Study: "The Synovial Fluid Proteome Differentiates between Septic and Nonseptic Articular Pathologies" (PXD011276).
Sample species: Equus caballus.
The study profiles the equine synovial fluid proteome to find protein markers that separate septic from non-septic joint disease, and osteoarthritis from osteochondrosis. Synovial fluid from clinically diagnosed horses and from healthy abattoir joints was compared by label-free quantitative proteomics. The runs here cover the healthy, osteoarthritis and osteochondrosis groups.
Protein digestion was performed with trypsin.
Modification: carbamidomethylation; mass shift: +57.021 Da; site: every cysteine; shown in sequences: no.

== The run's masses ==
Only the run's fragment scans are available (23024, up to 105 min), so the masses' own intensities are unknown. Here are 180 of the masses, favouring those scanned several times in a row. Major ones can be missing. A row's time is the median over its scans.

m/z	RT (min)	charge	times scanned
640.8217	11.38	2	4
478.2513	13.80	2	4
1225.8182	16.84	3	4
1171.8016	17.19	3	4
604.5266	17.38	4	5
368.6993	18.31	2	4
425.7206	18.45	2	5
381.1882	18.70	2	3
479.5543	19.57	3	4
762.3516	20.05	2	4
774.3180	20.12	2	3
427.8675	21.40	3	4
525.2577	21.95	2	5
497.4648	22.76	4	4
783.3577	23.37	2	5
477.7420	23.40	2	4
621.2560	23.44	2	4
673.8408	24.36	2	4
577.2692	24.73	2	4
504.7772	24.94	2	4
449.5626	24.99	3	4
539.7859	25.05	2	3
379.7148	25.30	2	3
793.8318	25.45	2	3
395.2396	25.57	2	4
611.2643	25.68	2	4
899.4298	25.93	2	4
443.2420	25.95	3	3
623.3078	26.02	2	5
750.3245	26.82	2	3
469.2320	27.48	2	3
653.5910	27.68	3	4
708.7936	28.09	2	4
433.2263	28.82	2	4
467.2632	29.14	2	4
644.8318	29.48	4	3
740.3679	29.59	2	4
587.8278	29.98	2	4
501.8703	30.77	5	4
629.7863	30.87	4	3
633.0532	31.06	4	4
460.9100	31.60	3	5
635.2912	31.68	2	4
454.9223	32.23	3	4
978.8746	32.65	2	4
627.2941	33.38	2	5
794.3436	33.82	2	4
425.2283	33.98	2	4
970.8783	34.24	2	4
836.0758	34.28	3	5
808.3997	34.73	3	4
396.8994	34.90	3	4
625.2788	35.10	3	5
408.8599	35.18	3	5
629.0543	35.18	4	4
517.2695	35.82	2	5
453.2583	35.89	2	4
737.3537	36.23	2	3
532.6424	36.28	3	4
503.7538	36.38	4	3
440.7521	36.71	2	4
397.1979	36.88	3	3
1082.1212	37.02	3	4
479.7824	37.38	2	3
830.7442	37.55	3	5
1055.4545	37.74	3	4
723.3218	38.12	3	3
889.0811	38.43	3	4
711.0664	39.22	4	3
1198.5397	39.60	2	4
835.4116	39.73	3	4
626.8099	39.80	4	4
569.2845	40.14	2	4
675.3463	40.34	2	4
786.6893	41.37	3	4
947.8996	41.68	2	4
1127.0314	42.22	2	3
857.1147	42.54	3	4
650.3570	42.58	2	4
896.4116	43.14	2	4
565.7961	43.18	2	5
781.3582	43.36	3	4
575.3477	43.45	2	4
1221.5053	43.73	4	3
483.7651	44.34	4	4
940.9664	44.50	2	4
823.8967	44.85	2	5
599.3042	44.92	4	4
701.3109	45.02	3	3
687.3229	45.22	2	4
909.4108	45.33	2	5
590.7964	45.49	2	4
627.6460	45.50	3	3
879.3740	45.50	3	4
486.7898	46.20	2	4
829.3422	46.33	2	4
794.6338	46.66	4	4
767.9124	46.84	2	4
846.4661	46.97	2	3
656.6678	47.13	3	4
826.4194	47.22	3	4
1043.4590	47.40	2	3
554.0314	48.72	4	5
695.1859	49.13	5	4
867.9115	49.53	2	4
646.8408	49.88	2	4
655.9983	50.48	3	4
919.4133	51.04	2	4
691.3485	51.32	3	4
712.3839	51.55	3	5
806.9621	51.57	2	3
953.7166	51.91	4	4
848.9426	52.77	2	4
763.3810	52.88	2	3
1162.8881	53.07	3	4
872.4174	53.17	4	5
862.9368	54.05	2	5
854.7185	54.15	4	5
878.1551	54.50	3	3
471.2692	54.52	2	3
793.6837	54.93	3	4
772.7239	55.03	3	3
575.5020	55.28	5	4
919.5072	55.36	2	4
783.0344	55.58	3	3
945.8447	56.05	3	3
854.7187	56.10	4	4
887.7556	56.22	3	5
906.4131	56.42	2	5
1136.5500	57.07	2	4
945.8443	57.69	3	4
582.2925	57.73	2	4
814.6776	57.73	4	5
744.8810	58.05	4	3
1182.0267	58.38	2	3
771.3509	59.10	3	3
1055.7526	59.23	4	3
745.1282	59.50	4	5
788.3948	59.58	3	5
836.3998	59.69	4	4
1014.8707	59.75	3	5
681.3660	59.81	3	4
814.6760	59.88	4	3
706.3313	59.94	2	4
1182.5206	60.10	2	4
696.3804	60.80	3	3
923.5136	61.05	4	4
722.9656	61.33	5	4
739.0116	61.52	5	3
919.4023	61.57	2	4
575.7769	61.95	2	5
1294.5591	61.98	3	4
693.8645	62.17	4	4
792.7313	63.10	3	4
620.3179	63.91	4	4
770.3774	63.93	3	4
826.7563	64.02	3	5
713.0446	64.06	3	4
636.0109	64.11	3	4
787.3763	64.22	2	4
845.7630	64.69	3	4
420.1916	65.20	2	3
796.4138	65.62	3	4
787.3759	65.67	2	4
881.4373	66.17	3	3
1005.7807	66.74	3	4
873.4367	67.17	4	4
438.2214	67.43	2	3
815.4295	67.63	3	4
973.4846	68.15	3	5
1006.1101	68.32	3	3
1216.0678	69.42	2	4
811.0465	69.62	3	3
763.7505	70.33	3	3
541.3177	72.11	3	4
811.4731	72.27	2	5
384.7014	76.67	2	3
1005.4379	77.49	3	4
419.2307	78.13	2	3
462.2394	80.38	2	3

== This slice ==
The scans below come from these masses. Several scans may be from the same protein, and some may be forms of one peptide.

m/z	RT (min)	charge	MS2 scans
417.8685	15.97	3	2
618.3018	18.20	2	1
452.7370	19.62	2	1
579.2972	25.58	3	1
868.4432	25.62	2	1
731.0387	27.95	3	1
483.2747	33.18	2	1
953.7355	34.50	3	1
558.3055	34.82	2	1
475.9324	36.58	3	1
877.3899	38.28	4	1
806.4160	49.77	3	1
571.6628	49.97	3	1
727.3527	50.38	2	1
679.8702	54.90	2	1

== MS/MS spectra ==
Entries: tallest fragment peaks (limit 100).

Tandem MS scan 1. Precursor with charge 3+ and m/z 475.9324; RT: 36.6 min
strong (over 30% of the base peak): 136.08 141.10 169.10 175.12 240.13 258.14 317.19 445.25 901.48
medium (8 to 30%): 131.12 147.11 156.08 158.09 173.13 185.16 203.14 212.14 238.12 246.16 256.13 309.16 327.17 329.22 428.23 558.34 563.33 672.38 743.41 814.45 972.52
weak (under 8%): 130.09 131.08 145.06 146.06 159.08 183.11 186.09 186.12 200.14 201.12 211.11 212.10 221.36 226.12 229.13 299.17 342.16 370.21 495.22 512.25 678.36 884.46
Fragment assignments:
* 131.08 = internal AS-CO
* 141.10 = internal PA-CO
* 145.06 = b2
* 158.09 = y1-NH3
* 159.08 = internal AS
* 169.10 = internal PA
* 173.13 = internal SL-CO
* 175.12 = y1
* 183.11 = internal SL-H2O
* 186.09 = internal AN
* 201.12 = internal SL
* 229.13 = y2-NH3
* 238.12 = internal PAS-H2O
* 240.13 = b3-H2O
* 246.16 = y2
* 256.13 = internal PAS
* 258.14 = b3
* 299.17 = internal ANL
* 317.19 = y3
* 327.17 = internal PASA
* 370.21 = internal AANL
* 428.23 = y4-NH3
* 445.25 = y4
* 512.25 = internal PASAAN
* 558.34 = y5
* 672.38 = y6
* 743.41 = y7
* 814.45 = y8
* 884.46 = y9-NH3
* 901.48 = y9
* 972.52 = y10
Proposed sequence: GSLVPASAANLQAAR
Estimated probability: 0.99
Source protein: Inter-alpha-trypsin inhibitor heavy chain H1 (ITIH1, A0A9L0S1S1)

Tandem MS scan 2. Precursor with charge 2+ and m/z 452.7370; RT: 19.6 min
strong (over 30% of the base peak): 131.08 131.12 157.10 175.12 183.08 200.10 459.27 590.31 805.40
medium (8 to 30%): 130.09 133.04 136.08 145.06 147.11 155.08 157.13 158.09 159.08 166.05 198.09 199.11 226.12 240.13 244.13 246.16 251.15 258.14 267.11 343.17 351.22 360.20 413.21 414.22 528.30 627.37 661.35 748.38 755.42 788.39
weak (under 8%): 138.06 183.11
Fragment assignments:
* 131.08 = internal SA-CO
* 145.06 = internal GS
* 157.10 = b2
* 158.09 = y1-NH3
* 159.08 = internal SA
* 175.12 = y1
* 226.12 = b3-H2O
* 244.13 = b3
* 246.16 = y2
* 343.17 = y3-NH3
* 360.20 = y3
* 459.27 = y4
* 590.31 = y5
* 661.35 = y6
* 748.38 = y7
* 805.40 = y8
Proposed sequence: VGSAMVNAR
Estimated probability: 0.99
Source protein: Coagulation factor XIII A chain (F13A1, F6UZI2)

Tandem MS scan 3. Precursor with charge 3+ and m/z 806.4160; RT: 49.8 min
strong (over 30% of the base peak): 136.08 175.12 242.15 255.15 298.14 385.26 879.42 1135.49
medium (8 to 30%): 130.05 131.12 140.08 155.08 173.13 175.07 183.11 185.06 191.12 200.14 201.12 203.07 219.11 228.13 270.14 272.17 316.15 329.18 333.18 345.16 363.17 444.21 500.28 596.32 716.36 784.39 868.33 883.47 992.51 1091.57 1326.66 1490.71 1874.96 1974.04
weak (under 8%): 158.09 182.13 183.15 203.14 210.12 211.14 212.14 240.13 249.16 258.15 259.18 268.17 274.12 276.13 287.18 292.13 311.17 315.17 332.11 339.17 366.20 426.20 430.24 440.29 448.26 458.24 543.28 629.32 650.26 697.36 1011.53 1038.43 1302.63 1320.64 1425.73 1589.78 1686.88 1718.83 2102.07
Fragment assignments:
* 136.08 = immonium Y
* 158.09 = y1-NH3
* 173.13 = internal SL-CO
* 175.07 = a2
* 175.12 = y1
* 183.11 = internal SL-H2O
* 183.15 = internal PL-CO
* 185.06 = b2-H2O
* 200.14 = internal QV-CO
* 201.12 = internal SL
* 203.07 = b2
* 211.14 = internal PL
* 228.13 = internal QV
* 242.15 = internal LQ
* 255.15 = y2-NH3
* 272.17 = y2
* 298.14 = b3-H2O
* 311.17 = internal SLQ-H2O
* 315.17 = y5++
* 316.15 = b3
* 329.18 = internal SLQ
* 332.11 = internal SED
* 385.26 = y3
* 426.20 = b4-H2O
* 444.21 = b4
* 500.28 = y4
* 543.28 = b5
* 596.32 = internal PLRNN(deam)
* 629.32 = y5
* 716.36 = y6
* 879.42 = y7
* 992.51 = y8
* 1091.57 = y9
* 1302.63 = y11-H2O
* 1320.64 = y11
* 1326.66 = b12
* 1425.73 = b13
* 1686.88 = y14
* 1874.96 = y16
* 1974.04 = y17
* 2102.07 = y18
Proposed sequence: DSLQVSTPLRNN(deam)VIYSEDLPR
Estimated probability: 0.50
Alternative assignments: DSLQVSTPLRN(deam)NVIYSEDLPR [0.45]
These differ only in where the modification sits.
Source protein: Vitamin K-dependent protein S (PROS1, A0A3Q2HAN3)

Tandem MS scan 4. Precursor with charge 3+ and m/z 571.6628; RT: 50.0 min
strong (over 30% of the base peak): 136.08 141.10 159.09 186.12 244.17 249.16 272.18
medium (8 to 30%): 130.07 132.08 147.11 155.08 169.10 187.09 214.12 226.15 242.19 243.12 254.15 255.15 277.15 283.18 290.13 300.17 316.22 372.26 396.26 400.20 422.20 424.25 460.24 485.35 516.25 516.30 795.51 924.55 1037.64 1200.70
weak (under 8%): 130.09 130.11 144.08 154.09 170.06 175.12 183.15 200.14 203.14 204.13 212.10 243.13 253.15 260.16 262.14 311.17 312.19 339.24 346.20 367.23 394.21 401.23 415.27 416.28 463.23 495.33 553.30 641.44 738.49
Fragment assignments:
* 130.09 = y1-NH3
* 136.08 = immonium Y
* 147.11 = y1
* 155.08 = internal GP
* 159.09 = immonium W
* 186.12 = a2
* 212.10 = internal GPG
* 214.12 = b2
* 226.15 = y2-H2O
* 242.19 = internal IK
* 243.13 = internal LE
* 244.17 = y2
* 249.16 = internal IY-CO
* 254.15 = internal PGV
* 272.18 = internal WI-CO
* 277.15 = internal IY
* 300.17 = internal WI
* 311.17 = internal GPGV
* 339.24 = internal IKP
* 367.23 = internal PGVI
* 372.26 = y3
* 400.20 = b3
* 463.23 = internal WIY
* 485.35 = y4
* 495.33 = internal PGVIK
* 641.44 = y6
* 738.49 = y7
* 795.51 = y8
* 924.55 = y9
* 1037.64 = y10
* 1200.70 = y11
Proposed sequence: NVWIYLEGPGVIKPK
Estimated probability: 0.99
Source protein: Coagulation factor XIII A chain (F13A1, F6UZI2)

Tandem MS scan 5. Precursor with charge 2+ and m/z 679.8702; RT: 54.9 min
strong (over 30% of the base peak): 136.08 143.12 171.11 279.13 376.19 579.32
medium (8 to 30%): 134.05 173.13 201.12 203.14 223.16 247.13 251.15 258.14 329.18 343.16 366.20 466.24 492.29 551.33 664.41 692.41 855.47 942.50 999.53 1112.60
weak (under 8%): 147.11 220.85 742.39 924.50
Fragment assignments:
* 134.05 = y1
* 136.08 = immonium Y
* 173.13 = a2
* 201.12 = b2
* 247.13 = y2
* 258.14 = b3
* 329.18 = b4
* 551.33 = a6
* 579.32 = b6
* 664.41 = a7
* 692.41 = b7
* 855.47 = b8
* 924.50 = b9-H2O
* 942.50 = b9
* 1112.60 = b11
Proposed sequence: LSGALHIYSLGLD
Estimated probability: 0.98
Source protein: Phosphatidylinositol-glycan-specific phospholipase D (GPLD1, A0A9L0RLW0)

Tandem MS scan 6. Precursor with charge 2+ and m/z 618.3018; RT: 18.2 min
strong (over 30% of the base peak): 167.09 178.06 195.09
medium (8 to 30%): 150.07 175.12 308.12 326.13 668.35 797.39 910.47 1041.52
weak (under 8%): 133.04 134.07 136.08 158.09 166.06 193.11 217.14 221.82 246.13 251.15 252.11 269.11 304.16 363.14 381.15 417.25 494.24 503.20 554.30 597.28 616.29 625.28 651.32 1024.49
Fragment assignments:
* 158.09 = y1-NH3
* 167.09 = a2
* 175.12 = y1
* 195.09 = b2
* 251.15 = internal HI
* 252.11 = internal NH
* 269.11 = internal HM
* 304.16 = y2
* 308.12 = b3-H2O
* 326.13 = b3
* 363.14 = internal ENH-H2O
* 381.15 = internal ENH
* 417.25 = y3
* 494.24 = internal LENH
* 554.30 = y4
* 651.32 = y5-NH3
* 668.35 = y5
* 797.39 = y6
* 910.47 = y7
* 1024.49 = y8-NH3
* 1041.52 = y8
Proposed sequence: GHMLENHIER
Estimated probability: 0.99
Source protein: Inter-alpha-trypsin inhibitor heavy chain H1 (ITIH1, A0A9L0S1S1)

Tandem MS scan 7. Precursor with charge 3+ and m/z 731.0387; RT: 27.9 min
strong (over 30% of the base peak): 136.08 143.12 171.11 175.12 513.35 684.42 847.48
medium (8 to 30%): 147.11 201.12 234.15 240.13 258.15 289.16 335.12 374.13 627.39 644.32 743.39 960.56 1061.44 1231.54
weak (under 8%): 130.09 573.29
Fragment assignments:
* 136.08 = immonium Y
* 143.12 = a2
* 171.11 = b2
* 175.12 = y1
* 240.13 = b3-H2O
* 258.15 = b3
* 374.13 = internal DSGN
* 513.35 = y4
* 627.39 = y5
* 644.32 = b6
* 684.42 = y6
* 743.39 = b7
* 847.48 = y7
* 960.56 = y8
* 1231.54 = b12
Proposed sequence: AVSEKEVDSGNDIYGNPIKR
Estimated probability: 0.99
Source protein: Metalloproteinase inhibitor 2 (TIMP2, F7BEE7)

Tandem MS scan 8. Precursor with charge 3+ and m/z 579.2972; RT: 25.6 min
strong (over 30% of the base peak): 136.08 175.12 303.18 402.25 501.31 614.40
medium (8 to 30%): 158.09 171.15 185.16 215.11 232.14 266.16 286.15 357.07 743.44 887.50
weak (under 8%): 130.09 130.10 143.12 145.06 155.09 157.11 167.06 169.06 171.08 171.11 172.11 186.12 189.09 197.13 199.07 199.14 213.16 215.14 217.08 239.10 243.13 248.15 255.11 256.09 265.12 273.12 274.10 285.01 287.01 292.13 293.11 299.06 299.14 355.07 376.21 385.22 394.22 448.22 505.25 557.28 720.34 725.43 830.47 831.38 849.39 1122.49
Fragment assignments:
* 136.08 = immonium Y
* 143.12 = internal VA-CO
* 145.06 = internal GS
* 157.11 = y1-H2O
* 158.09 = y1-NH3
* 171.11 = internal VA
* 171.15 = internal VV-CO
* 175.12 = y1
* 185.16 = internal IV-CO
* 189.09 = internal SE-CO
* 199.07 = internal SE-H2O
* 199.14 = internal VV
* 213.16 = internal IV
* 215.11 = y2-NH3
* 215.14 = internal EI-CO
* 217.08 = internal SE
* 232.14 = y2
* 243.13 = internal EI
* 248.15 = b2-H2O
* 256.09 = internal EGS-H2O
* 265.12 = internal YE-CO
* 266.16 = b2
* 274.10 = internal EGS
* 286.15 = y3-NH3
* 292.13 = internal QY
* 293.11 = internal YE
* 303.18 = y3
* 376.21 = b3-H2O
* 385.22 = y4-NH3
* 394.22 = b3
* 402.25 = y4
* 501.31 = y5
* 557.28 = b4
* 614.40 = y6
* 720.34 = b5
* 725.43 = y7-H2O
* 743.44 = y7
* 830.47 = y8
* 831.38 = b6-H2O
* 849.39 = b6
* 887.50 = y9
* 1122.49 = b9
Proposed sequence: HKQYYEGSEIVVAGR
Estimated probability: 0.99
Source protein: Inter-alpha-trypsin inhibitor heavy chain H1 (ITIH1, A0A9L0S1S1)

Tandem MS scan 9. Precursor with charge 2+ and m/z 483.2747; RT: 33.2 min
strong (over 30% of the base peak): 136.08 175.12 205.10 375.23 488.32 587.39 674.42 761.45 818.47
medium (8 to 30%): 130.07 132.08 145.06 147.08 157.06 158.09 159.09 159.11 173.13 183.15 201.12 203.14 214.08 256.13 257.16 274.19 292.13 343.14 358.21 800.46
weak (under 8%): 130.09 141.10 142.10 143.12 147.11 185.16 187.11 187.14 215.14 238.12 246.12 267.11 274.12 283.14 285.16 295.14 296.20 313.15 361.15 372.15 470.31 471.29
Fragment assignments:
* 145.06 = internal GS
* 158.09 = y1-NH3
* 159.11 = internal SV-CO
* 173.13 = internal TV-CO
* 175.12 = y1
* 187.11 = internal SV
* 187.14 = internal IT-CO
* 201.12 = internal TV
* 205.10 = b2
* 215.14 = internal IT
* 257.16 = y2-NH3
* 274.12 = b3-H2O
* 274.19 = y2
* 292.13 = b3
* 358.21 = y3-NH3
* 361.15 = b4-H2O
* 375.23 = y3
* 470.31 = y4-H2O
* 471.29 = y4-NH3
* 488.32 = y4
* 587.39 = y5
* 674.42 = y6
* 761.45 = y7
* 800.46 = y8-H2O
* 818.47 = y8
Proposed sequence: FGSSVITVR
Estimated probability: 0.99
Source protein: Phosphatidylinositol-glycan-specific phospholipase D (GPLD1, A0A9L0RLW0)

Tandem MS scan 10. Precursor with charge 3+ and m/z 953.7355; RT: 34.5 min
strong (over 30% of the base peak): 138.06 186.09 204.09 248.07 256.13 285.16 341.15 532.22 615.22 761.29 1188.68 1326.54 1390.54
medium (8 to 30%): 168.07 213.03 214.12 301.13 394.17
Fragment assignments:
* 248.07 = b2
* 285.16 = internal VNA
* 341.15 = internal PDQ
* 394.17 = y3
* 532.22 = b5
* 615.22 = internal PDQCN
* 761.29 = y6
* 1326.54 = y11-CH4SO
* 1390.54 = y11
Proposed sequence: SCVNAIPDQCNPLPCKEDGYM(ox)SCK
Estimated probability: 0.60
Source protein: Vitamin K-dependent protein S (PROS1, A0A3Q2HAN3), if the peptide is right

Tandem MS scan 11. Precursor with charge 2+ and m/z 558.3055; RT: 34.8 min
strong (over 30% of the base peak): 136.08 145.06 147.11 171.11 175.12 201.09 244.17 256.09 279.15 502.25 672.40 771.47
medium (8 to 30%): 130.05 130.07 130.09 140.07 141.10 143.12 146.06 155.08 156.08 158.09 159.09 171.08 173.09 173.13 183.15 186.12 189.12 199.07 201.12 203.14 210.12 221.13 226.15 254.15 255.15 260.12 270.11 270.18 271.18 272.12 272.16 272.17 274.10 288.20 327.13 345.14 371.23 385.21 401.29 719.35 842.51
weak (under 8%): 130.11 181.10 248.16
Fragment assignments:
* 145.06 = b2
* 158.09 = y1-NH3
* 175.12 = y1
* 256.09 = b3-H2O
* 270.18 = internal GVI
* 271.18 = y2-NH3
* 272.12 = internal VDG
* 274.10 = b3
* 288.20 = y2
* 327.13 = b4-H2O
* 345.14 = b4
* 385.21 = internal DGVI
* 401.29 = y3
* 672.40 = y6
* 771.47 = y7
* 842.51 = y8
Proposed sequence: GSEAVDGVIIR
Estimated probability: 0.99
Source protein: a variant or close relative of Inter-alpha-trypsin inhibitor heavy chain H1 (ITIH1, A0A9L0S1S1)

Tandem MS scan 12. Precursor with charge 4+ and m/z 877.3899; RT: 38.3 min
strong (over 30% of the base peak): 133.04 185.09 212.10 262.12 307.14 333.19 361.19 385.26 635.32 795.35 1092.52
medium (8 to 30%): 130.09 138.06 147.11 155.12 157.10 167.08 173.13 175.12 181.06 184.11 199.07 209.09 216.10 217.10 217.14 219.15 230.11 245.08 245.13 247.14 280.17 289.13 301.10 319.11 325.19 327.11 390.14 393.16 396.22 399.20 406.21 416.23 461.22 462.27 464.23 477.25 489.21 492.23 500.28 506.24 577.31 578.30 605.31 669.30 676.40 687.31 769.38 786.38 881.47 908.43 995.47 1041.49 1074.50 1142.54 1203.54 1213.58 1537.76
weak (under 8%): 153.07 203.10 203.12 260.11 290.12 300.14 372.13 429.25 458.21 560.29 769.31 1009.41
Fragment assignments:
* 130.09 = y1-NH3
* 133.04 = immonium C(cam)
* 147.11 = y1
* 212.10 = internal GTA-H2O
* 230.11 = internal GTA
* 262.12 = b3
* 289.13 = y2-H2O
* 290.12 = y2-NH3
* 301.10 = internal CGT-H2O
* 307.14 = y2
* 319.11 = internal CGT
* 333.19 = a4
* 361.19 = b4
* 390.14 = internal CGTA
* 406.21 = y3
* 458.21 = internal PSIC
* 464.23 = a5
* 477.25 = y4
* 492.23 = b5
* 560.29 = y5-H2O
* 577.31 = a6
* 578.30 = y5
* 605.31 = b6
* 635.32 = y6
* 795.35 = y7
* 908.43 = y8
* 995.47 = y9
* 1074.50 = y10-H2O
* 1092.52 = y10
* 1203.54 = y11-NH3
Proposed sequence: GGFVMLSNEKDCKDVDECTTQPSICGTAVCK
Estimated probability: 0.90
Source protein: Vitamin K-dependent protein S (PROS1, A0A3Q2HAN3)

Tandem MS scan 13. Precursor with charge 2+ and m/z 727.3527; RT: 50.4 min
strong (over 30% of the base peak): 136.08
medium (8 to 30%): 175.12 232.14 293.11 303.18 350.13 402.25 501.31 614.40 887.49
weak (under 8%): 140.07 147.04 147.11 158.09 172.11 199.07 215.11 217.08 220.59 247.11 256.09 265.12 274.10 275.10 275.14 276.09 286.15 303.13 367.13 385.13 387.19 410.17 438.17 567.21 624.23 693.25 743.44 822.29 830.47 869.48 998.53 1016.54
Against scan 8, this peptide measures about 282.18 Da lighter. Shared peaks include scan 8's y2, y3, y4, y5, y6, y7, y8 and y9. Moved by the same mass: that scan's b4 to 275.10 (b2 here), b5 to 438.17 (b3 here), b6 to 567.21 (b4 here).
Fragment assignments:
* 136.08 = immonium Y
* 158.09 = y1-NH3
* 175.12 = y1
* 199.07 = internal SE-H2O
* 215.11 = y2-NH3
* 217.08 = internal SE
* 232.14 = y2
* 247.11 = a2
* 256.09 = internal EGS-H2O
* 265.12 = internal YE-CO
* 274.10 = internal EGS
* 275.10 = b2
* 286.15 = y3-NH3
* 293.11 = internal YE
* 303.18 = y3
* 350.13 = internal YEG
* 387.19 = internal GSEI
* 402.25 = y4
* 410.17 = a3
* 438.17 = b3
* 501.31 = y5
* 567.21 = b4
* 614.40 = y6
* 624.23 = b5
* 693.25 = b6-H2O
* 743.44 = y7
* 822.29 = b7-H2O
* 830.47 = y8
* 869.48 = y9-H2O
* 887.49 = y9
* 998.53 = y10-H2O
* 1016.54 = y10
Proposed sequence: (pyro)-QYYEGSEIVVAGR
Estimated probability: 0.99
Source protein: Inter-alpha-trypsin inhibitor heavy chain H1 (ITIH1, A0A9L0S1S1)

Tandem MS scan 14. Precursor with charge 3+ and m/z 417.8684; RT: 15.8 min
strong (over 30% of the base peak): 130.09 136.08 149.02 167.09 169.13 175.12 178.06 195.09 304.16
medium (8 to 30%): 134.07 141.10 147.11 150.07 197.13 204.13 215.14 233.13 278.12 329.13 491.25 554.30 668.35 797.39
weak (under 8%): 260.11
Compared with scan 6, this peptide measures about 15.99 Da heavier. Shared peaks include scan 6's b2, y1, y2, y4, y5 and y6.
Fragment assignments:
* 167.09 = a2
* 175.12 = y1
* 195.09 = b2
* 278.12 = b3-CH4SO
* 304.16 = y2
* 554.30 = y4
* 668.35 = y5
* 797.39 = y6
Proposed sequence: GHM(ox)LENHIER
Estimated probability: 0.99
Source protein: Inter-alpha-trypsin inhibitor heavy chain H1 (ITIH1, A0A9L0S1S1)

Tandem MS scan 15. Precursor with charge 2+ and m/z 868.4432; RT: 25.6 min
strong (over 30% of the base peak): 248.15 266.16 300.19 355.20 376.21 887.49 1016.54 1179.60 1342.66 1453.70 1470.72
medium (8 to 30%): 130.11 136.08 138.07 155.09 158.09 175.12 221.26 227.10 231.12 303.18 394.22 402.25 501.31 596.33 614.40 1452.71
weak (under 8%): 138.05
The same neutral mass as scan 8, at another charge and at about the same time. The peaks in common include scan 8's b2, b3, y1, y3, y4, y5, y6 and y9.
Fragment assignments:
* 136.08 = immonium Y
* 158.09 = y1-NH3
* 175.12 = y1
* 248.15 = b2-H2O
* 266.16 = b2
* 303.18 = y3
* 376.21 = b3-H2O
* 394.22 = b3
* 402.25 = y4
* 501.31 = y5
* 614.40 = y6
* 887.49 = y9
* 1016.54 = y10
* 1179.60 = y11
* 1342.66 = y12
* 1452.71 = y13-H2O
* 1453.70 = y13-NH3
* 1470.72 = y13
Proposed sequence: HKQYYEGSEIVVAGR
Estimated probability: 0.99
Source protein: Inter-alpha-trypsin inhibitor heavy chain H1 (ITIH1, A0A9L0S1S1)

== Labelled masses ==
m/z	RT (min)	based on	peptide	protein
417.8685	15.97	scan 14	GHM(ox)LENHIER	ITIH1
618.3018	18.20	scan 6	GHMLENHIER	ITIH1
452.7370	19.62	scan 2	VGSAMVNAR	F13A1
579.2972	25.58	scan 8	HKQYYEGSEIVVAGR	ITIH1
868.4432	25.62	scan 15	HKQYYEGSEIVVAGR	ITIH1
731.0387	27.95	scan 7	AVSEKEVDSGNDIYGNPIKR	TIMP2
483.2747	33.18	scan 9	FGSSVITVR	GPLD1
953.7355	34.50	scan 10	SCVNAIPDQCNPLPCKEDGYM(ox)SCK (uncertain)	PROS1, if the peptide is right
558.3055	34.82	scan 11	GSEAVDGVIIR	a variant or close relative of ITIH1
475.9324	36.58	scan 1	GSLVPASAANLQAAR	ITIH1
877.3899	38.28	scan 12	GGFVMLSNEKDCKDVDECTTQPSICGTAVCK	PROS1
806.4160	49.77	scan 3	DSLQVSTPLRNN(deam)VIYSEDLPR (site uncertain)	PROS1
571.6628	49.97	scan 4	NVWIYLEGPGVIKPK	F13A1
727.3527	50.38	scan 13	(pyro)-QYYEGSEIVVAGR	ITIH1
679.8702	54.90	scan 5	LSGALHIYSLGLD	GPLD1

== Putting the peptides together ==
- Scans 1, 6, 8, 11, 13, 14 and 15: 5 peptides of Inter-alpha-trypsin inhibitor heavy chain H1 (ITIH1, A0A9L0S1S1) or of its close relatives.
- Scans 2 and 4: 2 peptides of Coagulation factor XIII A chain (F13A1, F6UZI2). These scans cover residues 262-270 and 663-677 of its 732 residues.
- Scans 3 and 12: 2 peptides of Vitamin K-dependent protein S (PROS1, A0A3Q2HAN3). These scans cover residues 425-455 and 818-838 of its 912 residues. Scan 10 may belong here too.
- Scans 5 and 9: 2 peptides of Phosphatidylinositol-glycan-specific phospholipase D (GPLD1, A0A9L0RLW0). These scans cover residues 808-816 and 836-848 of its 848 residues.